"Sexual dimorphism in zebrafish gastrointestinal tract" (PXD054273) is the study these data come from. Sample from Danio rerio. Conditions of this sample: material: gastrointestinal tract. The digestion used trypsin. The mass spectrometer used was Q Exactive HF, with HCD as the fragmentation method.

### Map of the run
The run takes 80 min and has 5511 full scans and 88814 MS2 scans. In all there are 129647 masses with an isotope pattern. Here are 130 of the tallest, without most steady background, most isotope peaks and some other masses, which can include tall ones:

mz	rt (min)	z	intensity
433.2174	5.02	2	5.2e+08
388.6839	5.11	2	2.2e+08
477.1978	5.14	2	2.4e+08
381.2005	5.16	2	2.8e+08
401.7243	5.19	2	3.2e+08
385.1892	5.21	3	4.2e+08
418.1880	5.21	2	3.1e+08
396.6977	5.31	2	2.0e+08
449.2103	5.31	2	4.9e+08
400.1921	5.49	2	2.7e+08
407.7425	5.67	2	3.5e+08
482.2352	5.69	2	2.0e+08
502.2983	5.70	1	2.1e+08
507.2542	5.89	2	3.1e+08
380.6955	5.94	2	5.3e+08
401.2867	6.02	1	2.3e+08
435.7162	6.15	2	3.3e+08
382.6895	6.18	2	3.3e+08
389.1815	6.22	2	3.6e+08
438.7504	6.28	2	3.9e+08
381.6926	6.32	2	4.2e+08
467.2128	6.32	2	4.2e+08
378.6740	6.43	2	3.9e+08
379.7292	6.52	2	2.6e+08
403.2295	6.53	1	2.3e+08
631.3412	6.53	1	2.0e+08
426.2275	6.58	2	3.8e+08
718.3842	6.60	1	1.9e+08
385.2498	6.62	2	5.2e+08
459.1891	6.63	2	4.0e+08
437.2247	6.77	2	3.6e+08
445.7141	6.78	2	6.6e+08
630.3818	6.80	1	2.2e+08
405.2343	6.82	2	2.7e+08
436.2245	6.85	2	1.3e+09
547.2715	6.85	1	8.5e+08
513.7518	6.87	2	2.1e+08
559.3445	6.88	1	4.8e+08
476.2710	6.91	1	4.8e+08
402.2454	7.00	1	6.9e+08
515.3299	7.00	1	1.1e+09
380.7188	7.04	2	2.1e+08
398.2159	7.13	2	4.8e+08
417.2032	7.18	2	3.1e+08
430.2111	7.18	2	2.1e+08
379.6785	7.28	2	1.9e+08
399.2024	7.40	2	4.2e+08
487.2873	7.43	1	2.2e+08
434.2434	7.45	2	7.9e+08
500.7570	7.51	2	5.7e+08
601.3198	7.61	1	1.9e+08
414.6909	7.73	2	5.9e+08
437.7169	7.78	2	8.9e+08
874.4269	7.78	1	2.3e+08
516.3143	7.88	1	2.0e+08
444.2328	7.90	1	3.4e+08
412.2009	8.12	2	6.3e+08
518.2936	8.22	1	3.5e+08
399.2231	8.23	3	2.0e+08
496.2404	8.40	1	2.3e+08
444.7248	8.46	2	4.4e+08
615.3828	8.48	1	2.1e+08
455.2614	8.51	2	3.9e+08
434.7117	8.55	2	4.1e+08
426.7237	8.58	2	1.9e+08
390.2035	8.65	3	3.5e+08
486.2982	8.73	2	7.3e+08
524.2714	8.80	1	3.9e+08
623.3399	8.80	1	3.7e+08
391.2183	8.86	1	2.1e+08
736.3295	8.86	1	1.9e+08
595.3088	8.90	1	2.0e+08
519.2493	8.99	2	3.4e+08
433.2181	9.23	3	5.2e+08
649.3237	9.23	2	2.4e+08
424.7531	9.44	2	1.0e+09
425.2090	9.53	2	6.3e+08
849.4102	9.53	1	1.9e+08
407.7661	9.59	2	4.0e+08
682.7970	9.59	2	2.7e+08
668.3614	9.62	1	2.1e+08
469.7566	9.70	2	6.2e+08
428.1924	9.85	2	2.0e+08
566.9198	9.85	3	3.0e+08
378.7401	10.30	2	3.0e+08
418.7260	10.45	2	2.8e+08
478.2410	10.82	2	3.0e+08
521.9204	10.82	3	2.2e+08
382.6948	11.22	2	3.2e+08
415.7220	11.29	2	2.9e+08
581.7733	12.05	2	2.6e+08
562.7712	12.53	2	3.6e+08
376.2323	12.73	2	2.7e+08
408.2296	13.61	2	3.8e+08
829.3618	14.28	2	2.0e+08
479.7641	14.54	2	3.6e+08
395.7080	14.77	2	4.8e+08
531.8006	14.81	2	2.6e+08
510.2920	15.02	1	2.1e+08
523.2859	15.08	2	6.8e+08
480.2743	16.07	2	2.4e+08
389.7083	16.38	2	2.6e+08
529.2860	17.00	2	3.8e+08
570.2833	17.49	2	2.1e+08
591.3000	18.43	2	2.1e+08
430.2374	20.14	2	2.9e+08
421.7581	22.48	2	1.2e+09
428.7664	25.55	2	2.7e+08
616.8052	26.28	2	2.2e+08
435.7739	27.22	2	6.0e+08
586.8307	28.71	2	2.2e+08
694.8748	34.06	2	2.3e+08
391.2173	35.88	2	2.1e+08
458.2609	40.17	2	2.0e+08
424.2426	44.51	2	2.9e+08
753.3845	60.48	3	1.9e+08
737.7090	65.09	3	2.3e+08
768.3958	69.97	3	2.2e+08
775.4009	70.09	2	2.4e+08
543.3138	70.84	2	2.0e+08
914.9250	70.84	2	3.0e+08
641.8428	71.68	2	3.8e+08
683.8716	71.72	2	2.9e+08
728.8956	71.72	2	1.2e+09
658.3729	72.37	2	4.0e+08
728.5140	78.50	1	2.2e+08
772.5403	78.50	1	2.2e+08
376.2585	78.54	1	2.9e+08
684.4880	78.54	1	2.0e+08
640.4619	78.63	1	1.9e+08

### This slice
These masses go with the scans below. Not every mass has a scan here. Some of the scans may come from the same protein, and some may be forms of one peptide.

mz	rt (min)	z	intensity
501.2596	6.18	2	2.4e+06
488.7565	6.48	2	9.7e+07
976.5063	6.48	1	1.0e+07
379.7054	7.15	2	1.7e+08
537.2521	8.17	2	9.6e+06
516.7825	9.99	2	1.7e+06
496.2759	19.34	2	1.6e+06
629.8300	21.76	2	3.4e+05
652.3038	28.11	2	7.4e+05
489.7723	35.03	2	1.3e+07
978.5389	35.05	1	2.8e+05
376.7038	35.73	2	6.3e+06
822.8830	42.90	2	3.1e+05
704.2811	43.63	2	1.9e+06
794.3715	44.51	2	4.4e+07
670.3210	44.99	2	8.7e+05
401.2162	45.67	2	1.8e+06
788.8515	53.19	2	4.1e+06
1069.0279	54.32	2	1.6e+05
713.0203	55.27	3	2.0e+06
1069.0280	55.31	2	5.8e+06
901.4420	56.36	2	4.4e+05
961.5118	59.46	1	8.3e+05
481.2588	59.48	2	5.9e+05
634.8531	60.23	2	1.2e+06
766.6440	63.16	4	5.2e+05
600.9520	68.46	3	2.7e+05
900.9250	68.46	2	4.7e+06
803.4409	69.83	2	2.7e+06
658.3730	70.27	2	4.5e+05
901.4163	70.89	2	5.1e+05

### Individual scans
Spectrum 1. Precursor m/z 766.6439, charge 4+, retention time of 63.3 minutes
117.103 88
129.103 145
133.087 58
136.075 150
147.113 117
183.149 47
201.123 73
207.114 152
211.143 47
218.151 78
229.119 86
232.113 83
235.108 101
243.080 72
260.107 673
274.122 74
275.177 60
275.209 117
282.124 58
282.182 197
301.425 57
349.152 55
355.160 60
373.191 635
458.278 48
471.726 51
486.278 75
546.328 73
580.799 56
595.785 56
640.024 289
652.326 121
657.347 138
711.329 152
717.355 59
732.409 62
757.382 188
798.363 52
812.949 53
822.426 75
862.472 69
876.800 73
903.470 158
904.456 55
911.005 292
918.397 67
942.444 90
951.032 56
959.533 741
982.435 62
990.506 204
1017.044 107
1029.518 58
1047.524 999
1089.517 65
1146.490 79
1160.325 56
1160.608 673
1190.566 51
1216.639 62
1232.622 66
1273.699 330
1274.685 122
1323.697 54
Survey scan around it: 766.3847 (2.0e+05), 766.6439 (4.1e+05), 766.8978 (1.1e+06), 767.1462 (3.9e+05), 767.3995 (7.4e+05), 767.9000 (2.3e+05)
Matches: {"AYNSPQEQLDPPVTSIYSKDEVVLDKK": "probable, 90%"}
Protein: Major histocompatibility complex class II DAA precursor (mhc2daa, Q1MTC7)
Marked peaks:
m/z 129.10: y1-H2O
m/z 136.08: immonium Y
m/z 147.11: y1
m/z 207.11: a2
m/z 235.11: b2
m/z 275.21: y2
m/z 349.15: b3
m/z 355.16: int. PQE
m/z 640.02: y17³⁺
m/z 711.33: int. PQEQLD
m/z 812.95: y14²⁺
m/z 862.47: y15²⁺
m/z 876.80: y23³⁺
m/z 911.01: y16²⁺
m/z 918.40: b8
m/z 959.53: y17²⁺
m/z 1017.04: y18²⁺

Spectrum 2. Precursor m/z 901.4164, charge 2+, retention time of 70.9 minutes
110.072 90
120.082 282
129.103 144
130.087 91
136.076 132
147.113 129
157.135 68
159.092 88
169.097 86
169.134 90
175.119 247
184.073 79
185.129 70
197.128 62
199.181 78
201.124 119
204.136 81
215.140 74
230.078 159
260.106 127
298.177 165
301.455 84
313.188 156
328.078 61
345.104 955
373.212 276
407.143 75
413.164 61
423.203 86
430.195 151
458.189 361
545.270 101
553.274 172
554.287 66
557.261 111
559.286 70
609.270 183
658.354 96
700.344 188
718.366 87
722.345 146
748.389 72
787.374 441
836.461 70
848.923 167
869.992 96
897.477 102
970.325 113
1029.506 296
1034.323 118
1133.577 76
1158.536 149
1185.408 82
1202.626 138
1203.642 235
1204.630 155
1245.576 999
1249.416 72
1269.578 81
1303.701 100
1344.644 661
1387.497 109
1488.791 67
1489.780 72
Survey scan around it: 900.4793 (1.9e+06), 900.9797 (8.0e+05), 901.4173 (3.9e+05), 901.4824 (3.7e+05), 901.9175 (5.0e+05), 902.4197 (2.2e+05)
Matches: {"NN(+0.98)DIVTEDISFSQYR": "uncertain, 50%", "N(+0.98)NDIVTEDISFSQYR": "uncertain, 50%"}
The fragments leave the site open.
Protein: a variant or close relative of Major histocompatibility complex class II DAA precursor (mhc2daa, Q1MTC7)
Marked peaks (first sequence):
m/z 120.08: immonium F
m/z 136.08: immonium Y
m/z 175.12: y1
m/z 201.12: int. VT
m/z 230.08: b2
m/z 328.08: b3-NH3
m/z 345.10: b3
m/z 430.20: a4
m/z 458.19: b4
m/z 553.27: y4
m/z 557.26: b5
m/z 700.34: y5
m/z 787.37: y6
m/z 1245.58: y10
m/z 1344.64: y11

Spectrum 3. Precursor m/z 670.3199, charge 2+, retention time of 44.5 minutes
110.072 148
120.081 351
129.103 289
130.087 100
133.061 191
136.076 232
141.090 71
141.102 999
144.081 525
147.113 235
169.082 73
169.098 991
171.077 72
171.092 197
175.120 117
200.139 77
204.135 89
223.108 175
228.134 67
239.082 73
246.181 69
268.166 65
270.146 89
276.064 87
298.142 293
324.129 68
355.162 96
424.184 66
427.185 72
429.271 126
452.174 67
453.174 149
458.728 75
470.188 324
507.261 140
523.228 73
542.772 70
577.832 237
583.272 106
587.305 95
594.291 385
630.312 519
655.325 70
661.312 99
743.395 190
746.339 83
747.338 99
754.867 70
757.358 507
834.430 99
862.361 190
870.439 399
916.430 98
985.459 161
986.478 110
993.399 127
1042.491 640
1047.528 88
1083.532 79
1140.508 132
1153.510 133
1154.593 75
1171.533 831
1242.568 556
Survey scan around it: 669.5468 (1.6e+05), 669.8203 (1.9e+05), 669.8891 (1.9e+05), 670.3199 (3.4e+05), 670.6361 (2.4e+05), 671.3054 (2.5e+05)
Matches: {"PAEGDIYSC(+57.02)TVK": "probable, 90%"}
Protein: Major histocompatibility complex class II DAA precursor (mhc2daa, Q1MTC7)
Marked peaks:
m/z 129.10: y1-H2O
m/z 130.09: y1-NH3
m/z 136.08: immonium Y
m/z 141.10: a2
m/z 147.11: y1
m/z 169.10: b2
m/z 246.18: y2
m/z 270.15: a3
m/z 298.14: b3
m/z 355.16: b4
m/z 452.17: b5-H2O
m/z 470.19: b5
m/z 507.26: y4
m/z 583.27: b6
m/z 594.29: y5
m/z 661.31: parent-H2O²⁺
m/z 746.34: b7
m/z 757.36: y6
m/z 870.44: y7
m/z 985.46: y8
m/z 993.40: b9
m/z 1042.49: y9
m/z 1153.51: y10-H2O
m/z 1171.53: y10
m/z 1242.57: y11

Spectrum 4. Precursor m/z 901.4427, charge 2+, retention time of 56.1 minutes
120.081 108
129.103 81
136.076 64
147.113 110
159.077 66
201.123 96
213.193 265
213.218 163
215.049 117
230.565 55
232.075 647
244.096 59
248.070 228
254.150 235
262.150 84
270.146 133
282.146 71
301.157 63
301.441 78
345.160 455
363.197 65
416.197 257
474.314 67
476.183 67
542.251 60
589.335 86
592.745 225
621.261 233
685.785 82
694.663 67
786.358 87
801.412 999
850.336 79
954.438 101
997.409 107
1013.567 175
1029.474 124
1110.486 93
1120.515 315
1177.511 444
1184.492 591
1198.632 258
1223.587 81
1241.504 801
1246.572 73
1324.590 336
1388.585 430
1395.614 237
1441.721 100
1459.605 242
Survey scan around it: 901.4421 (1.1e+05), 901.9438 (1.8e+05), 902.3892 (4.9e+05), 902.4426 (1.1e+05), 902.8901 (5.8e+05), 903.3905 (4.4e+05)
Matches: {"SC(+57.02)IDQGQLVPDDVISR": "secure, 99%"}
Protein: GTP:AMP phosphotransferase AK3, mitochondrial (ak3, F1R4S7)
Marked peaks:
m/z 248.07: b2
m/z 262.15: y2
m/z 476.18: b4
m/z 589.34: y5
m/z 801.41: y7
m/z 1013.57: y9
m/z 1198.63: y11
m/z 1441.72: y13
Probable co-eluting peptide: AC(+57.02)IAFGPGEDM(+15.99)FESTR/2 at m/z 902.39, with b2 232.08, b3 345.16, y3 363.20, b4 416.20, y10 1184.49, y11 1241.50, y12 1388.59

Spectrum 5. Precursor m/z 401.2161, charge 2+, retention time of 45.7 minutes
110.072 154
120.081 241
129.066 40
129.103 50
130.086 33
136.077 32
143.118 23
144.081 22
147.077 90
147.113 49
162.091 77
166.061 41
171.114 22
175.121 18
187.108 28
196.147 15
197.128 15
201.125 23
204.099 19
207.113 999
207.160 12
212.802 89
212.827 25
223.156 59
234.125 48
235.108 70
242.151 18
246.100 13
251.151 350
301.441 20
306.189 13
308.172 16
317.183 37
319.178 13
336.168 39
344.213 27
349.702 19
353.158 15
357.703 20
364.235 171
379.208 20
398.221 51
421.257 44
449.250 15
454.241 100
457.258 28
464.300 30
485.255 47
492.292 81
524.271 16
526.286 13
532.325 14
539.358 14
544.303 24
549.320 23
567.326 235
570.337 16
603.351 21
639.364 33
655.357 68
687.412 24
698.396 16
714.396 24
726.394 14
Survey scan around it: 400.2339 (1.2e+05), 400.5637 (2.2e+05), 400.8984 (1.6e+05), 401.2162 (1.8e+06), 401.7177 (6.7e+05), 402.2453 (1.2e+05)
Matches: {"SFLHLGAG": "secure, 99%"}
Protein: V-type proton ATPase proteolipid subunit (atp6v0ca, F1QSP4)
Marked peaks:
m/z 110.07: immonium H
m/z 120.08: immonium F
m/z 129.07: y2-H2O
m/z 143.12: int. LG-CO
m/z 147.08: y2
m/z 171.11: int. LG
m/z 204.10: y3
m/z 207.11: a2
m/z 223.16: int. LH-CO
m/z 234.13: b4-H2O²⁺
m/z 235.11: b2
m/z 242.15: int. LGA
m/z 251.15: int. LH
m/z 308.17: int. HLG
m/z 317.18: y4
m/z 319.18: b6-H2O²⁺
m/z 357.70: y7²⁺
m/z 364.24: int. LHL
m/z 379.21: int. HLGA
m/z 398.22: int. FLH
m/z 421.26: int. LHLG
m/z 454.24: y5
m/z 457.26: a4
m/z 485.26: b4
m/z 567.33: y6
m/z 655.36: b6
m/z 698.40: a7
m/z 714.40: y7
m/z 726.39: b7

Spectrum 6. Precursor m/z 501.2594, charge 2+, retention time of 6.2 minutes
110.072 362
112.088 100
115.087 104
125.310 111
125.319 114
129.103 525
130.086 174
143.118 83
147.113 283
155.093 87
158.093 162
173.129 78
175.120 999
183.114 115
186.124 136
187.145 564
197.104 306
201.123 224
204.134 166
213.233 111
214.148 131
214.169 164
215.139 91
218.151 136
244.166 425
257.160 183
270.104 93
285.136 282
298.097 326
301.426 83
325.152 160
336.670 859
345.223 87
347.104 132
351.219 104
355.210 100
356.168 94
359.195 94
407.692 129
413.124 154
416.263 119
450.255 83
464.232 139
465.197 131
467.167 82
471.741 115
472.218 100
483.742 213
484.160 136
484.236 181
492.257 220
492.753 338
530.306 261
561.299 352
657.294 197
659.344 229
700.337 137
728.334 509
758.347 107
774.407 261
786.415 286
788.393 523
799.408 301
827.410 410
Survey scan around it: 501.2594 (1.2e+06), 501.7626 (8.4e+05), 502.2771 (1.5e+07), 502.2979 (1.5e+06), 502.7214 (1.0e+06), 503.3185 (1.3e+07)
Matches: {"GREENAAVR": "secure, 99%"}
Protein: N-acylneuraminate cytidylyltransferase B (cmasb, H9BFW7)
Marked peaks:
m/z 112.09: immonium R-NH3
m/z 158.09: y1-NH3
m/z 175.12: y1
m/z 197.10: b2-NH3
m/z 257.16: y2-NH3
m/z 345.22: y3
m/z 416.26: y4
m/z 464.23: y8-NH3²⁺
m/z 472.22: b4
m/z 492.26: parent-H2O²⁺
m/z 492.75: parent-NH3²⁺
m/z 530.31: y5
m/z 657.29: b6
m/z 659.34: y6
m/z 700.34: a7
m/z 728.33: b7
m/z 788.39: y7
m/z 799.41: a8
m/z 827.41: b8

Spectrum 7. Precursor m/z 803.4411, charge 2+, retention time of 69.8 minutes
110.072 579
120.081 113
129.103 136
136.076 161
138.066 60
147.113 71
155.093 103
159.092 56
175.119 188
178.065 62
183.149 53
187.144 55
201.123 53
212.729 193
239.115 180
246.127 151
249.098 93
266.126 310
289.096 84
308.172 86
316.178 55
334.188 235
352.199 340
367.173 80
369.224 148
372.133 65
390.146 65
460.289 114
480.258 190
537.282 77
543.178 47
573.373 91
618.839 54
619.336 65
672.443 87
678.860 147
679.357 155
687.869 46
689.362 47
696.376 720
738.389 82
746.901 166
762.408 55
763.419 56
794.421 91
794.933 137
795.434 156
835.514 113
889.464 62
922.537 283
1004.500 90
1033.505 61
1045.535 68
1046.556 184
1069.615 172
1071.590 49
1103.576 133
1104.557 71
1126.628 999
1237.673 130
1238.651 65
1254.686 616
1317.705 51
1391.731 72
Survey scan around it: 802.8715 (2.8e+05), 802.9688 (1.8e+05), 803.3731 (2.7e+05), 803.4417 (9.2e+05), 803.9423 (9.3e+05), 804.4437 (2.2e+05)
Matches: {"ITHQGFSYVLSVVR": "secure, 99%"}
Protein: N-acylneuraminate cytidylyltransferase B (cmasb, H9BFW7)
Marked peaks:
m/z 110.07: immonium H
m/z 120.08: immonium F
m/z 136.08: immonium Y
m/z 175.12: y1
m/z 187.14: a2
m/z 201.12: int. LS
m/z 239.12: int. TH
m/z 266.13: int. HQ
m/z 334.19: b3-H2O
m/z 352.20: b3
m/z 367.17: int. THQ
m/z 460.29: y4
m/z 480.26: b4
m/z 537.28: b5
m/z 573.37: y5
m/z 618.84: y11-H2O²⁺
m/z 619.34: y11-NH3²⁺
m/z 672.44: y6
m/z 687.87: y12-NH3²⁺
m/z 696.38: y12²⁺
m/z 738.39: y13-NH3²⁺
m/z 746.90: y13²⁺
m/z 794.93: parent-NH3²⁺
m/z 795.43: parent-NH3²⁺ isotope
m/z 922.54: y8
m/z 1033.51: b9
m/z 1069.62: y9
m/z 1126.63: y10
m/z 1254.69: y11

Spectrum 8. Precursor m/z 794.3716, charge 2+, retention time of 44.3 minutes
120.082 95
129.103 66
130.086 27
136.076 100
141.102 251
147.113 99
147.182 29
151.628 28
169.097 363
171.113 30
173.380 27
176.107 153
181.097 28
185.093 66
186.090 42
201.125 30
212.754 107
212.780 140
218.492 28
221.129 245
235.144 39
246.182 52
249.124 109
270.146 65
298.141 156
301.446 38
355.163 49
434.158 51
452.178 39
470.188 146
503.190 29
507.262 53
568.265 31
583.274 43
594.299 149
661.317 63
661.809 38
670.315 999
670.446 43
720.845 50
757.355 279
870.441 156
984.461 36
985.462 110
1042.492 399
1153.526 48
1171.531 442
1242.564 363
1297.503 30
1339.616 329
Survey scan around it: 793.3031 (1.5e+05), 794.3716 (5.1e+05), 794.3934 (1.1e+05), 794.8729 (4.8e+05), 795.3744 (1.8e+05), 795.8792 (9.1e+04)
Against scan 3, the neutral mass is about 248.10 Da heavier. Recurring here: that scan's y4, y5, y6, y7, y8, y9, y10 and y11.
Matches: {"FTPAEGDIYSC(+57.02)TVK": "secure, 99%"}
Protein: Major histocompatibility complex class II DAA precursor (mhc2daa, Q1MTC7)
Marked peaks:
m/z 120.08: immonium F
m/z 129.10: y1-H2O
m/z 130.09: y1-NH3
m/z 136.08: immonium Y
m/z 141.10: int. PA-CO
m/z 147.11: y1
m/z 169.10: int. PA
m/z 201.13: int. TV
m/z 221.13: a2
m/z 246.18: y2
m/z 249.12: b2
m/z 270.15: int. TPA
m/z 298.14: int. PAE
m/z 355.16: int. PAEG
m/z 470.19: int. PAEGD
m/z 507.26: y4
m/z 583.27: int. PAEGDI
m/z 594.30: y5
m/z 661.32: y12-H2O²⁺
m/z 661.81: y12-NH3²⁺
m/z 670.32: y12²⁺
m/z 720.85: y13²⁺
m/z 757.36: y6
m/z 870.44: y7
m/z 985.46: y8
m/z 1042.49: y9
m/z 1153.53: y10-H2O
m/z 1171.53: y10
m/z 1242.56: y11
m/z 1339.62: y12

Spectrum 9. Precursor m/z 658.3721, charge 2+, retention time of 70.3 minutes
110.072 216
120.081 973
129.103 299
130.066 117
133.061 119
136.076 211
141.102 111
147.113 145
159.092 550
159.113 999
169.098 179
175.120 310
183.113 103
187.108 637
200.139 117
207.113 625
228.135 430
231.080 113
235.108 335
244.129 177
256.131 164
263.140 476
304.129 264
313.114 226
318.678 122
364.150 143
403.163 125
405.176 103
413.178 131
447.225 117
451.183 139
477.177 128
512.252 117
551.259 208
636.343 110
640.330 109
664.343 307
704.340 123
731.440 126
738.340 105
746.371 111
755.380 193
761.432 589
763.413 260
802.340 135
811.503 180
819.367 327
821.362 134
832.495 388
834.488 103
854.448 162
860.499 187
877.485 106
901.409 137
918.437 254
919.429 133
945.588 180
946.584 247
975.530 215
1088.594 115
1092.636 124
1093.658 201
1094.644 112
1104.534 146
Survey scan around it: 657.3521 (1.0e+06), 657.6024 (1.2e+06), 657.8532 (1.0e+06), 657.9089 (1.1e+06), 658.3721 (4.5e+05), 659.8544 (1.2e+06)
Matches: {"INLDVPFQTIR": "probable, 85%"}
Protein: GTP:AMP phosphotransferase AK3, mitochondrial (ak3, F1R4S7)
Marked peaks:
m/z 120.08: immonium F
m/z 175.12: y1
m/z 200.14: a2
m/z 228.14: b2
m/z 761.43: y6
m/z 860.50: y7
m/z 975.53: y8

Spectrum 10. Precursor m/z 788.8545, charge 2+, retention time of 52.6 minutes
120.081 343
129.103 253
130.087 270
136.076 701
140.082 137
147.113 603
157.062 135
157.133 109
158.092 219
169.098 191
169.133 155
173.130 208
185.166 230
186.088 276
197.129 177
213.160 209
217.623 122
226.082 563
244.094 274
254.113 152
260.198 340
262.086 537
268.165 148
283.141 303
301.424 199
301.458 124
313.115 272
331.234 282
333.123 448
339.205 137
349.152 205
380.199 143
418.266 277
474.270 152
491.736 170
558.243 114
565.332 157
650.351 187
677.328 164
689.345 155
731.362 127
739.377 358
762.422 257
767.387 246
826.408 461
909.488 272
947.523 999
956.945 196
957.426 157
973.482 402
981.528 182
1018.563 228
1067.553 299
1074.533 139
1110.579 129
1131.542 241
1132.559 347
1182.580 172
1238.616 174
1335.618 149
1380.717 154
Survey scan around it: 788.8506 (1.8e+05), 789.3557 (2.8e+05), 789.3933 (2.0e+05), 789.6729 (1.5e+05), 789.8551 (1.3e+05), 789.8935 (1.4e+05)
Matches: {"ENSDGTFNM(+15.99)FSALK": "secure, 99%"}
Protein: Major histocompatibility complex class II DAA precursor (mhc2daa, Q1MTC7)
Marked peaks:
m/z 120.08: immonium F
m/z 129.10: y1-H2O
m/z 130.09: y1-NH3
m/z 147.11: y1
m/z 226.08: b2-H2O
m/z 244.09: b2
m/z 260.20: y2
m/z 313.12: b3-H2O
m/z 331.23: y3
m/z 418.27: y4
m/z 565.33: y5
m/z 826.41: y7
m/z 909.49: y8-CH4SO
m/z 973.48: y8
m/z 1067.55: y10-CH4SO
m/z 1074.53: y9
m/z 1131.54: y10
m/z 1182.58: y11-CH4SO

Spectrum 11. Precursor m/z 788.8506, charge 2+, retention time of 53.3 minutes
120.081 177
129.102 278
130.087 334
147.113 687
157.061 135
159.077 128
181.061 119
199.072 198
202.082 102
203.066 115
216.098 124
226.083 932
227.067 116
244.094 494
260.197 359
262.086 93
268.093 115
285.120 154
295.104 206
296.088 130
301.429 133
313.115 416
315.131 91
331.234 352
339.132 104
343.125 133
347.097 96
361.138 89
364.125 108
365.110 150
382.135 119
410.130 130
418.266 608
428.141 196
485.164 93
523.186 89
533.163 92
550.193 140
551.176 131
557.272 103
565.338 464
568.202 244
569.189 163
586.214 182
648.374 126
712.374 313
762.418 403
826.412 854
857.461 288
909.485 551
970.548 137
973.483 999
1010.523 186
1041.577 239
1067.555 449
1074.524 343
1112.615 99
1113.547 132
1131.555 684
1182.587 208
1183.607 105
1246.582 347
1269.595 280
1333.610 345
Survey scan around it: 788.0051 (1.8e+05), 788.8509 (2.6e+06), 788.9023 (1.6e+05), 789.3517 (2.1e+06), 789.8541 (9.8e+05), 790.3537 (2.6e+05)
The same precursor as scan 10. The peaks in common include scan 10's y2, y3, y4, y5, y7, y8, y9 and y10.
Matches: {"ENSDGTFNM(+15.99)FSALK": "secure, 99%"}
Protein: Major histocompatibility complex class II DAA precursor (mhc2daa, Q1MTC7)
Marked peaks:
m/z 120.08: immonium F
m/z 129.10: y1-H2O
m/z 130.09: y1-NH3
m/z 147.11: y1
m/z 159.08: int. GT
m/z 202.08: int. NS
m/z 203.07: int. SD
m/z 216.10: a2
m/z 226.08: b2-H2O
m/z 227.07: b2-NH3
m/z 244.09: b2
m/z 260.20: y2
m/z 262.09: int. NM(+15.99)
m/z 313.12: b3-H2O
m/z 331.23: y3
m/z 361.14: int. SDGT
m/z 418.27: y4
m/z 428.14: b4-H2O
m/z 485.16: b5-H2O
m/z 557.27: y10-H2O²⁺
m/z 565.34: y5
m/z 586.21: b6-H2O
m/z 648.37: y6-CH4SO
m/z 712.37: y6
m/z 762.42: y7-CH4SO
m/z 826.41: y7
m/z 909.49: y8-CH4SO
m/z 973.48: y8
m/z 1067.56: y10-CH4SO
m/z 1074.52: y9
m/z 1113.55: y10-H2O
m/z 1131.56: y10
m/z 1182.59: y11-CH4SO
m/z 1246.58: y11
m/z 1333.61: y12

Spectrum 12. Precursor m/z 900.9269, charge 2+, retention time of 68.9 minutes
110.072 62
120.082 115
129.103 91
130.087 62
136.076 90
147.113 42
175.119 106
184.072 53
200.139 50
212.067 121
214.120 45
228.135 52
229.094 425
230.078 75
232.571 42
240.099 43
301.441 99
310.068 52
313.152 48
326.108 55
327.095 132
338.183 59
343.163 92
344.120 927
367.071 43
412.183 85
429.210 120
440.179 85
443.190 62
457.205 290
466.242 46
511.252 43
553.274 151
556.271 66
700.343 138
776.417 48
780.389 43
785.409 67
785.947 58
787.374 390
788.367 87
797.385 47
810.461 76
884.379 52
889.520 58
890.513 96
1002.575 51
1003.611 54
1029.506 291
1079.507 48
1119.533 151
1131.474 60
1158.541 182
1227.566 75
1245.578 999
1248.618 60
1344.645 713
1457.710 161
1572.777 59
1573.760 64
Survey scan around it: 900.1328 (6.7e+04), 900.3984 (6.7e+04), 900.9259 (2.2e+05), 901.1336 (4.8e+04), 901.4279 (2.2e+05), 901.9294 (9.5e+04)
Matches: {"NNDIVTEDISFSQYR": "probable, 95%"}
Protein: a variant or close relative of Major histocompatibility complex class II DAA precursor (mhc2daa, Q1MTC7)
Marked peaks:
m/z 120.08: immonium F
m/z 136.08: immonium Y
m/z 175.12: y1
m/z 212.07: b2-NH3
m/z 229.09: b2
m/z 230.08: int. ND
m/z 326.11: b3-H2O
m/z 327.10: b3-NH3
m/z 338.18: y2
m/z 343.16: int. NDI
m/z 344.12: b3
m/z 429.21: a4
m/z 440.18: b4-NH3
m/z 457.21: b4
m/z 466.24: y3
m/z 553.27: y4
m/z 556.27: b5
m/z 700.34: y5
m/z 787.37: y6
m/z 1227.57: y10-H2O
m/z 1245.58: y10
m/z 1344.65: y11

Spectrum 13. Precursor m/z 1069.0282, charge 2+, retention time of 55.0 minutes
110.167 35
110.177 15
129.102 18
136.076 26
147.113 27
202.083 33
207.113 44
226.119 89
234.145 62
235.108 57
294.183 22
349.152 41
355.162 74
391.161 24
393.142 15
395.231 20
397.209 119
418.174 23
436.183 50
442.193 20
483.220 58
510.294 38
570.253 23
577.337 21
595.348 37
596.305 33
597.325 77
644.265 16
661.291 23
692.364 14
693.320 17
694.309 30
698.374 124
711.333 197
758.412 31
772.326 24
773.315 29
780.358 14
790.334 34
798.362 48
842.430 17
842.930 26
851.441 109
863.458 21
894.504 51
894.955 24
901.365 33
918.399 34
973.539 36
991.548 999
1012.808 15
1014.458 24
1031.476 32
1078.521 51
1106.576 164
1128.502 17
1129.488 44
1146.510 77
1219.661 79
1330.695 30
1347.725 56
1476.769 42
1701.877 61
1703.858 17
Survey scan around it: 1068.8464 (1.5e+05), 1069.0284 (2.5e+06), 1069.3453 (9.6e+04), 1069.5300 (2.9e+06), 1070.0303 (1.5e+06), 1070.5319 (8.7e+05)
Against scan 1, this peptide measures about 926.50 Da lighter. Shared peaks include that scan's b2, b3, b8 and y1.
Matches: {"AYNSPQEQLDPPVTSIYSK": "secure, 99%"}
Protein: Major histocompatibility complex class II DAA precursor (mhc2daa, Q1MTC7)
Marked peaks:
m/z 129.10: y1-H2O
m/z 136.08: immonium Y
m/z 147.11: y1
m/z 202.08: int. NS
m/z 207.11: a2
m/z 226.12: int. PQ
m/z 234.15: y2
m/z 235.11: b2
m/z 294.18: int. PPV
m/z 349.15: b3
m/z 355.16: int. PQE
m/z 395.23: int. PPVT
m/z 397.21: y3
m/z 418.17: b4-H2O
m/z 436.18: b4
m/z 442.19: int. SPQE
m/z 483.22: int. PQEQ
m/z 510.29: y4
m/z 595.35: int. PPVTSI
m/z 596.31: int. PQEQL
m/z 597.33: y5
m/z 644.27: b6-NH3
m/z 661.29: b6
m/z 698.37: y6
m/z 711.33: int. PQEQLD
m/z 772.33: b7-H2O
m/z 773.32: b7-NH3
m/z 790.33: b7
m/z 842.43: y15-H2O²⁺
m/z 842.93: y15-NH3²⁺
m/z 851.44: y15²⁺
m/z 894.50: y8
m/z 894.96: y16²⁺
m/z 901.37: b8-NH3
m/z 918.40: b8
m/z 973.54: y9-H2O
m/z 991.55: y9
m/z 1014.46: b9-NH3
m/z 1031.48: b9
m/z 1106.58: y10
m/z 1128.50: b10-H2O
m/z 1129.49: b10-NH3
m/z 1146.51: b10
m/z 1219.66: y11
m/z 1330.70: y12-NH3
m/z 1347.73: y12
m/z 1476.77: y13
m/z 1701.88: y15

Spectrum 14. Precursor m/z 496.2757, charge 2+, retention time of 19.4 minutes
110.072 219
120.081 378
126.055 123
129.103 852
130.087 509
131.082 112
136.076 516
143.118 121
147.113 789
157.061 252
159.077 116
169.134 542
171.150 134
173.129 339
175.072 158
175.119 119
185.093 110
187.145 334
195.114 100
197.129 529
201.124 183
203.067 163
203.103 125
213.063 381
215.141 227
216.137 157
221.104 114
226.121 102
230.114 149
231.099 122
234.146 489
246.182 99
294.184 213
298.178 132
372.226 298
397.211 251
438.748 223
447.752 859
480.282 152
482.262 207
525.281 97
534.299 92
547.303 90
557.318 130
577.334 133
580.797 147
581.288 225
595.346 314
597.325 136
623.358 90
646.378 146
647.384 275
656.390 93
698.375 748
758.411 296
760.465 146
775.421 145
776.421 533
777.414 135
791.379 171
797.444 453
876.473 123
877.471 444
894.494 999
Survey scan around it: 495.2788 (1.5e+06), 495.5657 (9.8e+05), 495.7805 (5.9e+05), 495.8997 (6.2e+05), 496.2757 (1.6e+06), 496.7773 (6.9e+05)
Against scan 13, this peptide measures about 1145.50 Da lighter. Shared peaks include that scan's y1, y2, y3, y5, y6 and y8.
Matches: {"PPVTSIYSK": "secure, 99%"}
Protein: Major histocompatibility complex class II DAA precursor (mhc2daa, Q1MTC7)
Marked peaks:
m/z 129.10: y1-H2O
m/z 130.09: y1-NH3
m/z 136.08: immonium Y
m/z 147.11: y1
m/z 169.13: int. PV-CO
m/z 173.13: int. VT-CO
m/z 195.11: b2
m/z 197.13: int. PV
m/z 201.12: int. VT
m/z 216.14: y2-H2O
m/z 234.15: y2
m/z 294.18: b3
m/z 298.18: int. PVT
m/z 397.21: y3
m/z 438.75: y8-H2O²⁺
m/z 447.75: y8²⁺
m/z 482.26: b5
m/z 577.33: b6-H2O
m/z 595.35: b6
m/z 597.33: y5
m/z 698.38: y6
m/z 758.41: b7
m/z 797.44: y7
m/z 877.47: y8-NH3
m/z 894.49: y8

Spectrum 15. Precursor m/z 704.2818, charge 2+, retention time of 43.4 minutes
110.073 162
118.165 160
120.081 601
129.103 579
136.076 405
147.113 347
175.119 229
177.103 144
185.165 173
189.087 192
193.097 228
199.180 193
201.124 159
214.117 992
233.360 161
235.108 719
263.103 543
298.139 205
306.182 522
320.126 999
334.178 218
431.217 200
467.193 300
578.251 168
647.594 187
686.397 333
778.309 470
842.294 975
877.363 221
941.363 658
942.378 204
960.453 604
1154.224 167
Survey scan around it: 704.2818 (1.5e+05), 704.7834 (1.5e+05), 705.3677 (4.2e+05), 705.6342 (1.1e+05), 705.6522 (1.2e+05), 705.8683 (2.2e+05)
Matches: {"DFGFVGC(+57.02)SDM(+15.99)EK": "probable, 90%"}
Protein: Major histocompatibility complex class II DAA precursor (mhc2daa, Q1MTC7)
Marked peaks:
m/z 120.08: immonium F
m/z 129.10: y1-H2O
m/z 147.11: y1
m/z 235.11: a2
m/z 263.10: b2
m/z 320.13: b3
m/z 467.19: b4
m/z 778.31: y7-CH4SO
m/z 842.29: y7
m/z 941.36: y8

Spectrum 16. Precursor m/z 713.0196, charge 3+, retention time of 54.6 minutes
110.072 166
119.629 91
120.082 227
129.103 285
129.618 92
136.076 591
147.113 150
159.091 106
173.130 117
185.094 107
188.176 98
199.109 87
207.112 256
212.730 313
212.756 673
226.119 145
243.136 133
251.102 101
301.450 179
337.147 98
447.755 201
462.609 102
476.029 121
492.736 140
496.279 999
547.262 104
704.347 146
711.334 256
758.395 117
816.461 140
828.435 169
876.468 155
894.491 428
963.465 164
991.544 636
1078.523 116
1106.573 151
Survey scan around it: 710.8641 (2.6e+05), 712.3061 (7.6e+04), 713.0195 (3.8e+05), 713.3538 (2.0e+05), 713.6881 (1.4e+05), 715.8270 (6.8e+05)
Same neutral mass as scan 13, at another charge and at about the same time. The peaks in common include that scan's y1, y8, y9 and y10.
Matches: {"AYNSPQEQLDPPVTSIYSK": "probable, 90%"}
Protein: Major histocompatibility complex class II DAA precursor (mhc2daa, Q1MTC7)
Marked peaks:
m/z 129.10: y1-H2O
m/z 136.08: immonium Y
m/z 147.11: y1
m/z 185.09: int. SP
m/z 199.11: y3²⁺
m/z 207.11: a2
m/z 226.12: int. PQ
m/z 251.10: int. YS
m/z 447.76: y8²⁺
m/z 496.28: y9²⁺
m/z 711.33: int. PQEQLD
m/z 876.47: y8-H2O
m/z 894.49: y8
m/z 991.54: y9
m/z 1106.57: y10

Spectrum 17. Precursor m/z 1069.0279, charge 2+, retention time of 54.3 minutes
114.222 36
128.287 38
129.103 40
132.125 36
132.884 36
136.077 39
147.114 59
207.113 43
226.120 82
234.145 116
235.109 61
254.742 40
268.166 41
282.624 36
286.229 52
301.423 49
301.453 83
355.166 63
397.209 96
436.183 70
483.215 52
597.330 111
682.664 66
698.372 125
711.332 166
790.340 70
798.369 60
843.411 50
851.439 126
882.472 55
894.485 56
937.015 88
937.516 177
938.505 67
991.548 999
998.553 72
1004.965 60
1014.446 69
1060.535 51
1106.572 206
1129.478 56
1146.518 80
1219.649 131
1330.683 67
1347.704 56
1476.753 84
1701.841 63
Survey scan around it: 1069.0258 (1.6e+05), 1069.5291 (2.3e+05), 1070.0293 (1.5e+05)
The same precursor as scan 13. Recurring here: scan 13's y8, y9, y10, y11, y12, y13, y15 and y15²⁺.
Matches: {"AYNSPQEQLDPPVTSIYSK": "secure, 99%"}
Protein: Major histocompatibility complex class II DAA precursor (mhc2daa, Q1MTC7)
Marked peaks:
m/z 129.10: y1-H2O
m/z 136.08: immonium Y
m/z 147.11: y1
m/z 207.11: a2
m/z 226.12: int. PQ
m/z 234.15: y2
m/z 235.11: b2
m/z 397.21: y3
m/z 436.18: b4
m/z 597.33: y5
m/z 698.37: y6
m/z 711.33: int. PQEQLD
m/z 790.34: b7
m/z 851.44: y15²⁺
m/z 894.49: y8
m/z 991.55: y9
m/z 1014.45: b9-NH3
m/z 1106.57: y10
m/z 1129.48: b10-NH3
m/z 1146.52: b10
m/z 1219.65: y11
m/z 1330.68: y12-NH3
m/z 1347.70: y12
m/z 1476.75: y13
m/z 1701.84: y15

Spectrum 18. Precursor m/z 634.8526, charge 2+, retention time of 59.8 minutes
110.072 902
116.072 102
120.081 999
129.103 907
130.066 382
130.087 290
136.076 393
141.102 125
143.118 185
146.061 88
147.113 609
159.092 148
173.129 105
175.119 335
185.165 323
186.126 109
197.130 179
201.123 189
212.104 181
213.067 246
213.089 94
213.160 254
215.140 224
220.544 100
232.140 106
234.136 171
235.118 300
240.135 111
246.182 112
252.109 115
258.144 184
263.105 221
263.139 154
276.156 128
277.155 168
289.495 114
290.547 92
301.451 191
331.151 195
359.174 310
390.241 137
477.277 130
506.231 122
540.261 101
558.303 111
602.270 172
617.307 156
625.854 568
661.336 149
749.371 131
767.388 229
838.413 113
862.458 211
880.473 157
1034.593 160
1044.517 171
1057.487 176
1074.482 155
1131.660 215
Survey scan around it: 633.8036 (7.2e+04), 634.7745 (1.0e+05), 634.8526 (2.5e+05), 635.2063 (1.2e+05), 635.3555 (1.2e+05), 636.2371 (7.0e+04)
Matches: {"HPNLSFALLEK": "secure, 99%"}
Protein: L-2-hydroxyglutarate dehydrogenase, mitochondrial (l2hgdh, B8A6D3)
Marked peaks:
m/z 110.07: immonium H
m/z 120.08: immonium F
m/z 129.10: y1-H2O
m/z 130.09: y1-NH3
m/z 147.11: y1
m/z 235.12: b2
m/z 258.14: y2-H2O
m/z 276.16: y2
m/z 331.15: b3-H2O
m/z 625.85: parent-H2O²⁺
m/z 749.37: b7-H2O
m/z 767.39: b7
m/z 862.46: b8-H2O
m/z 880.47: b8
m/z 1034.59: y9
m/z 1131.66: y10

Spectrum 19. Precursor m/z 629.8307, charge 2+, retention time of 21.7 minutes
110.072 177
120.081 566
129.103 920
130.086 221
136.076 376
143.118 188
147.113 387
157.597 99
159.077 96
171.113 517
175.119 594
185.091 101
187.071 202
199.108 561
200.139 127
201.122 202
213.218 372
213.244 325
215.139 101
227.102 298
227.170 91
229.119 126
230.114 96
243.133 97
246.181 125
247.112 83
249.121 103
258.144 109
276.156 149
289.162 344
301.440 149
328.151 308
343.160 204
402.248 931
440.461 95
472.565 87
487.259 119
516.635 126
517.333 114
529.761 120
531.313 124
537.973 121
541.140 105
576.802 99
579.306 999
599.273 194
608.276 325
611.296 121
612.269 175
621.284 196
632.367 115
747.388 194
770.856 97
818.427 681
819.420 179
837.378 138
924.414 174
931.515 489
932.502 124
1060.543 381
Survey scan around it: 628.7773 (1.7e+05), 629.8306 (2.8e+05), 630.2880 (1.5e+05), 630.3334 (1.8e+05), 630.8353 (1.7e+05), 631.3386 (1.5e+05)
Matches: {"TPEIADDLKEK": "secure, 99%"}
Protein: Prostaglandin D2 synthase b, tandem duplicate 2 precursor (ptgdsb.2, Q0P4C2)
Marked peaks:
m/z 129.10: y1-H2O
m/z 130.09: y1-NH3
m/z 147.11: y1
m/z 171.11: a2
m/z 199.11: b2
m/z 258.14: y2-H2O
m/z 276.16: y2
m/z 328.15: b3
m/z 517.33: y4
m/z 579.31: y10²⁺
m/z 632.37: y5
m/z 747.39: y6
m/z 818.43: y7
m/z 931.52: y8
m/z 1060.54: y9

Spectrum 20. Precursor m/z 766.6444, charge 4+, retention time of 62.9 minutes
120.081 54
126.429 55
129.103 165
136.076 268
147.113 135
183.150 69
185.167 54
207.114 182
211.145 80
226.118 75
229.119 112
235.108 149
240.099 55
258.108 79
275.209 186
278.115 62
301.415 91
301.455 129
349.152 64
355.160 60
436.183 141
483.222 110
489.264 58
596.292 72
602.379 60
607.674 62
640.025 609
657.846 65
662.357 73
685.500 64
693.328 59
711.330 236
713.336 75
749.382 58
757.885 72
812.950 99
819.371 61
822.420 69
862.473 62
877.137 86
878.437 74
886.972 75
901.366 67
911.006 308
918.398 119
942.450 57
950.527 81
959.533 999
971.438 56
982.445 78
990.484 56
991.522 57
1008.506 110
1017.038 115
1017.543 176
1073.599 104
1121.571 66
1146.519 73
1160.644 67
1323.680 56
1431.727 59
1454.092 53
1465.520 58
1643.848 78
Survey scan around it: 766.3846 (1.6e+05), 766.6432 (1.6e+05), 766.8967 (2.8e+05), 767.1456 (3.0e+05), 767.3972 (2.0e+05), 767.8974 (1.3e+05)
Same precursor as scan 1 and at about the same time. The peaks in common include that scan's y1, y2, y14²⁺, y15²⁺, y16²⁺, y17²⁺, y17³⁺ and y18²⁺.
Matches: {"AYNSPQEQLDPPVTSIYSKDEVVLDKK": "secure, 99%"}
Protein: Major histocompatibility complex class II DAA precursor (mhc2daa, Q1MTC7)
Marked peaks:
m/z 129.10: y1-H2O
m/z 136.08: immonium Y
m/z 147.11: y1
m/z 207.11: a2
m/z 226.12: int. PQ
m/z 229.12: int. LD
m/z 235.11: b2
m/z 240.10: int. QE-H2O
m/z 258.11: int. QE
m/z 275.21: y2
m/z 278.12: int. YN
m/z 349.15: b3
m/z 355.16: int. PQE
m/z 436.18: b4
m/z 483.22: int. PQEQ
m/z 602.38: y5
m/z 607.67: y16³⁺
m/z 640.03: y17³⁺
m/z 662.36: y11²⁺
m/z 711.33: int. PQEQLD
m/z 812.95: y14²⁺
m/z 862.47: y15²⁺
m/z 901.37: b8-NH3
m/z 911.01: y16²⁺
m/z 918.40: b8
m/z 950.53: y17-H2O²⁺
m/z 959.53: y17²⁺
m/z 1017.04: y18²⁺
m/z 1017.54: y18²⁺ isotope
m/z 1146.52: b10
m/z 1160.64: y10

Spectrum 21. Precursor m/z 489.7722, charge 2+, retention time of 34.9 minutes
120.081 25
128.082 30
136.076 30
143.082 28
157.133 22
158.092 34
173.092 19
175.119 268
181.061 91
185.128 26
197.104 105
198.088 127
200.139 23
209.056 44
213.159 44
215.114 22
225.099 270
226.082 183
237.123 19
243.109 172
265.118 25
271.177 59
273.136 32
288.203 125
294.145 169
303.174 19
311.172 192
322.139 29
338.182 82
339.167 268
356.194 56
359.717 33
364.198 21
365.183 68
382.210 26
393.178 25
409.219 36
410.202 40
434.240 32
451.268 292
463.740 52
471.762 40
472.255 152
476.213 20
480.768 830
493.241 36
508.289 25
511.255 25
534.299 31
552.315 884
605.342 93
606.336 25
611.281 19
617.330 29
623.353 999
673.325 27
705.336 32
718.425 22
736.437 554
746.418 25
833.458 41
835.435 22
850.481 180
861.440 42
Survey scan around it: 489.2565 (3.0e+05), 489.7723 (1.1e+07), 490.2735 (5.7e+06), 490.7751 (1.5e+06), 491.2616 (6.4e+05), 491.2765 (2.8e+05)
Matches: {"QNLATYIR": "secure, 99%"}
Protein: a variant or close relative of Major histocompatibility complex class II DAA precursor (mhc2daa, Q1MTC7)
Marked peaks:
m/z 136.08: immonium Y
m/z 157.13: int. LA-CO
m/z 158.09: y1-NH3
m/z 173.09: int. AT
m/z 175.12: y1
m/z 185.13: int. LA
m/z 215.11: a2
m/z 225.10: b2-H2O
m/z 226.08: b2-NH3
m/z 237.12: int. TY-CO
m/z 243.11: b2
m/z 265.12: int. TY
m/z 271.18: y2-NH3
m/z 288.20: y2
m/z 303.17: y5-H2O²⁺
m/z 338.18: b3-H2O
m/z 339.17: b3-NH3
m/z 356.19: b3
m/z 359.72: y6-H2O²⁺
m/z 409.22: b4-H2O
m/z 410.20: b4-NH3
m/z 434.24: y3-NH3
m/z 451.27: y3
m/z 480.77: parent-H2O²⁺
m/z 511.26: b5-NH3
m/z 534.30: y4-H2O
m/z 552.32: y4
m/z 605.34: y5-H2O
m/z 623.35: y5
m/z 673.33: b6-H2O
m/z 718.43: y6-H2O
m/z 736.44: y6
m/z 833.46: y7-NH3
m/z 850.48: y7

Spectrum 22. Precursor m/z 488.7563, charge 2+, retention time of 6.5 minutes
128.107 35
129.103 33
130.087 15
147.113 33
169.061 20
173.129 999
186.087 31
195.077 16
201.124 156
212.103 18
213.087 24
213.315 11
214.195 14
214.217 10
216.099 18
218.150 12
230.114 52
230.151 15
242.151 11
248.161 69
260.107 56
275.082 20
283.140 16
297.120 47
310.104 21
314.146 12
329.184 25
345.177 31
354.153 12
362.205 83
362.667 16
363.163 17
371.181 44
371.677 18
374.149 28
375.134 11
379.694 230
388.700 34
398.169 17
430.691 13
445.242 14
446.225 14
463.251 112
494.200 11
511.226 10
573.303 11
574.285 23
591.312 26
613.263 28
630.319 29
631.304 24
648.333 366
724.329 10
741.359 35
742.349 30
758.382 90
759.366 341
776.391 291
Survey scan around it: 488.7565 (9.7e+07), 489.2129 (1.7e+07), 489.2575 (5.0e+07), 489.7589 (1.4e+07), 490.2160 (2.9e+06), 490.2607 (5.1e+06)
Matches: {"SIQGQTNTK": "secure, 99%"}
Protein: Major histocompatibility complex class II DAA precursor (mhc2daa, Q1MTC7)
Marked peaks:
m/z 129.10: y1-H2O
m/z 130.09: y1-NH3
m/z 147.11: y1
m/z 173.13: a2
m/z 186.09: int. QG
m/z 201.12: b2
m/z 212.10: int. QT-H2O
m/z 216.10: int. TN
m/z 230.11: int. QT
m/z 230.15: y2-H2O
m/z 242.15: int. IQ
m/z 248.16: y2
m/z 314.15: int. QGQ
m/z 329.18: b3
m/z 345.18: y3-NH3
m/z 362.21: y3
m/z 379.69: y7-H2O²⁺
m/z 388.70: y7²⁺
m/z 445.24: y8²⁺
m/z 446.23: y4-NH3
m/z 463.25: y4
m/z 573.30: y5-H2O
m/z 574.29: y5-NH3
m/z 591.31: y5
m/z 630.32: y6-H2O
m/z 631.30: y6-NH3
m/z 648.33: y6
m/z 758.38: y7-H2O
m/z 759.37: y7-NH3
m/z 776.39: y7

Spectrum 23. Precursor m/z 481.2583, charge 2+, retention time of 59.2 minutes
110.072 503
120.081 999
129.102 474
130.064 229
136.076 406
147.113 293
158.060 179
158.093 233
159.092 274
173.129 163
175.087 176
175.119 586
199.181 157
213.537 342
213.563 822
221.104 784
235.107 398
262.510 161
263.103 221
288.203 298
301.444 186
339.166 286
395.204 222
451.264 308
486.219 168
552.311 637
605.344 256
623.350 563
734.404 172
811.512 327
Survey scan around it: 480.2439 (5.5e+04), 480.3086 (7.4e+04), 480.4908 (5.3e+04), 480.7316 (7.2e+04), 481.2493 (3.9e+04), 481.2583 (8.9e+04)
Compared with scan 21, the neutral mass is about 17.03 Da lighter. Shared peaks include scan 21's y1, y2, y3, y4 and y5. Moved by the same mass: that scan's b3 to 339.17.
Matches: {"(-17.03)-QNLATYIR": "secure, 99%"}
Protein: a variant or close relative of Major histocompatibility complex class II DAA precursor (mhc2daa, Q1MTC7)
Marked peaks:
m/z 136.08: immonium Y
m/z 158.09: y1-NH3
m/z 175.12: y1
m/z 288.20: y2
m/z 339.17: b3
m/z 451.26: y3
m/z 552.31: y4
m/z 605.34: y5-H2O
m/z 623.35: y5

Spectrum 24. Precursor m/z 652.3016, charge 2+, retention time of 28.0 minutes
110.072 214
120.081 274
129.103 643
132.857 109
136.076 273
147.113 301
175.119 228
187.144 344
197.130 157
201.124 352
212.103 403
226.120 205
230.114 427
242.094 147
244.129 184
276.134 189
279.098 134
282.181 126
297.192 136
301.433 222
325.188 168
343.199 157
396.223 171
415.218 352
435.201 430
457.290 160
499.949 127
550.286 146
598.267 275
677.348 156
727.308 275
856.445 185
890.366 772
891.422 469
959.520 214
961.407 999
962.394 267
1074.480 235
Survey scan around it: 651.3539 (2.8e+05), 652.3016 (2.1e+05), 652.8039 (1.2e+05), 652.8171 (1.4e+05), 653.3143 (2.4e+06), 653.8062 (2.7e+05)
Matches: {"GATLAYEYC(+57.02)QK": "secure, 99%"}
Protein: L-2-hydroxyglutarate dehydrogenase, mitochondrial (l2hgdh, B8A6D3)
Marked peaks:
m/z 129.10: y1-H2O
m/z 136.08: immonium Y
m/z 147.11: y1
m/z 212.10: b3-H2O
m/z 230.11: b3
m/z 325.19: b4-H2O
m/z 343.20: b4
m/z 396.22: b5-H2O
m/z 435.20: y3
m/z 598.27: y4
m/z 727.31: y5
m/z 890.37: y6
m/z 961.41: y7
m/z 1074.48: y8

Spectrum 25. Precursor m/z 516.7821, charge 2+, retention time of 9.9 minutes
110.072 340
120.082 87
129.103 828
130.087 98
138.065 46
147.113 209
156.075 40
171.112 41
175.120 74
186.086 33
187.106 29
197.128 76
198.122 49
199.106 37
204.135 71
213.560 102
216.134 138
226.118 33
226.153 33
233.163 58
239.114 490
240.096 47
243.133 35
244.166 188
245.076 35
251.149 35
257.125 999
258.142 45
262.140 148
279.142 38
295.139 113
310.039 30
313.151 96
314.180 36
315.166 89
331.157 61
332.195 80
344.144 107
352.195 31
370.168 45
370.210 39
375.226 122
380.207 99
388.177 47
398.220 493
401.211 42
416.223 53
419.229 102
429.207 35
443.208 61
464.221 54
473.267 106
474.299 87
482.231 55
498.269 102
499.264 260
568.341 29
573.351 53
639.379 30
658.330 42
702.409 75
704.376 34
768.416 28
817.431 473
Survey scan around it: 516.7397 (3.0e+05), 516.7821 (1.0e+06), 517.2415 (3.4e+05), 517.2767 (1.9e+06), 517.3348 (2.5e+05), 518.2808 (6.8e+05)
Matches: {"SKDEVVLDK": "secure, 99%"}
Protein: Major histocompatibility complex class II DAA precursor (mhc2daa, Q1MTC7)
Marked peaks:
m/z 129.10: y1-H2O
m/z 130.09: y1-NH3
m/z 147.11: y1
m/z 198.12: b2-H2O
m/z 199.11: b2-NH3
m/z 216.13: b2
m/z 262.14: y2
m/z 313.15: b3-H2O
m/z 331.16: b3
m/z 344.14: int. DEV
m/z 375.23: y3
m/z 473.27: y8²⁺
m/z 474.30: y4
m/z 573.35: y5
m/z 658.33: b6
m/z 702.41: y6
m/z 817.43: y7

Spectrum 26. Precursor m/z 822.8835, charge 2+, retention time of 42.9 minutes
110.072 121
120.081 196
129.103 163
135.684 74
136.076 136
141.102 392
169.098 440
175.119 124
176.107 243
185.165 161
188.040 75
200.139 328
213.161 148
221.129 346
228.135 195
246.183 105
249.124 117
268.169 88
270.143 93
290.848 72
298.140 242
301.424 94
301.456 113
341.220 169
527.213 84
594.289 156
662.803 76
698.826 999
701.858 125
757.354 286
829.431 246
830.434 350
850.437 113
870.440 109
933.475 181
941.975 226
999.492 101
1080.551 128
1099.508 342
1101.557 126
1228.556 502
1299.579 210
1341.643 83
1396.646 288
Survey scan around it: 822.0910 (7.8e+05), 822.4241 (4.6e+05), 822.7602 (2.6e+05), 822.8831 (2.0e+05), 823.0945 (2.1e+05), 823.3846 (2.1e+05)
Compared with scan 8, the neutral mass is about 57.02 Da heavier. Shared peaks include scan 8's b2, y2, y5, y6 and y7. Shifted by that mass, divided by the ion's charge: scan 8's y9 to 1099.51, y10 to 1228.56, y11 to 1299.58, y12 to 1396.65, y12²⁺ to 698.83.
Matches: {"FTPAEGD(+57.02)IYSC(+57.02)TVK": "favoured, 70%"}
Protein: Major histocompatibility complex class II DAA precursor (mhc2daa, Q1MTC7), if the peptide is right
Marked peaks:
m/z 120.08: immonium F
m/z 129.10: y1-H2O
m/z 136.08: immonium Y
m/z 141.10: int. PA-CO
m/z 169.10: int. PA
m/z 221.13: a2
m/z 246.18: y2
m/z 249.12: b2
m/z 270.14: int. TPA
m/z 298.14: int. PAE
m/z 527.21: int. PAEGD(+57.02)
m/z 594.29: y5
m/z 698.83: y12²⁺
m/z 757.35: y6
m/z 870.44: y7
m/z 1099.51: y9
m/z 1228.56: y10
m/z 1299.58: y11
m/z 1396.65: y12

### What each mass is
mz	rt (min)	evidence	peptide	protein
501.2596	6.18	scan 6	GREENAAVR	cmasb
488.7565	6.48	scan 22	SIQGQTNTK	mhc2daa
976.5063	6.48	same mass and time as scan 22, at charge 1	SIQGQTNTK	mhc2daa
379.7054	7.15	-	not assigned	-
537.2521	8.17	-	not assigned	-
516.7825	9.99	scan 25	SKDEVVLDK	mhc2daa
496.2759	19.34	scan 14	PPVTSIYSK	mhc2daa
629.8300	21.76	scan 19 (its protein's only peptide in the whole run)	TPEIADDLKEK	ptgdsb.2 (rests on one peptide)
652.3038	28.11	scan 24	GATLAYEYC(+57.02)QK	l2hgdh
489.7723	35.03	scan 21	QNLATYIR	a variant or close relative of mhc2daa
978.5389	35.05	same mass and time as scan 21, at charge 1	QNLATYIR	a variant or close relative of mhc2daa
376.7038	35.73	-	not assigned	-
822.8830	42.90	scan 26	FTPAEGD(+57.02)IYSC(+57.02)TVK (uncertain)	mhc2daa, if the peptide is right
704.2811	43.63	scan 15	DFGFVGC(+57.02)SDM(+15.99)EK	mhc2daa
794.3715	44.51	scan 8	FTPAEGDIYSC(+57.02)TVK	mhc2daa
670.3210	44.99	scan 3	PAEGDIYSC(+57.02)TVK	mhc2daa
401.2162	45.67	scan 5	SFLHLGAG	atp6v0ca
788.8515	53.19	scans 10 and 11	ENSDGTFNM(+15.99)FSALK	mhc2daa
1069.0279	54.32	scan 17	AYNSPQEQLDPPVTSIYSK	mhc2daa
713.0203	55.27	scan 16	AYNSPQEQLDPPVTSIYSK	mhc2daa
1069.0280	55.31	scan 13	AYNSPQEQLDPPVTSIYSK	mhc2daa
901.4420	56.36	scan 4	SC(+57.02)IDQGQLVPDDVISR	ak3
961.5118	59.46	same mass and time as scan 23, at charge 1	(-17.03)-QNLATYIR	a variant or close relative of mhc2daa
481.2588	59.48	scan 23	(-17.03)-QNLATYIR	a variant or close relative of mhc2daa
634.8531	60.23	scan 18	HPNLSFALLEK	l2hgdh
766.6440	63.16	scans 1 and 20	AYNSPQEQLDPPVTSIYSKDEVVLDKK	mhc2daa
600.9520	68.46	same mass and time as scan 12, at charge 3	NNDIVTEDISFSQYR	a variant or close relative of mhc2daa
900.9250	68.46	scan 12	NNDIVTEDISFSQYR	a variant or close relative of mhc2daa
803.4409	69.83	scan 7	ITHQGFSYVLSVVR	cmasb
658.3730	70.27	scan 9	INLDVPFQTIR	ak3
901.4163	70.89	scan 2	NN(+0.98)DIVTEDISFSQYR (site uncertain)	a variant or close relative of mhc2daa

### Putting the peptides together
- Scans 1, 2, 3, 8, 10, 11, 12, 13, 14, 15, 16, 17, 20, 21, 22, 23 and 25: 11 peptides of Major histocompatibility complex class II DAA precursor (mhc2daa, Q1MTC7) or of its close relatives. Scan 26 may belong here too.
- Scans 4 and 9: 2 peptides of GTP:AMP phosphotransferase AK3, mitochondrial (ak3, F1R4S7). These scans cover residues 57-72 and 111-121 of its 225 residues.
- Scans 6 and 7: 2 peptides of N-acylneuraminate cytidylyltransferase B (cmasb, H9BFW7). These scans cover residues 138-151 and 245-253 of its 423 residues.
- Scans 18 and 24: 2 peptides of L-2-hydroxyglutarate dehydrogenase, mitochondrial (l2hgdh, B8A6D3). These scans cover residues 60-70 and 105-115 of its 452 residues.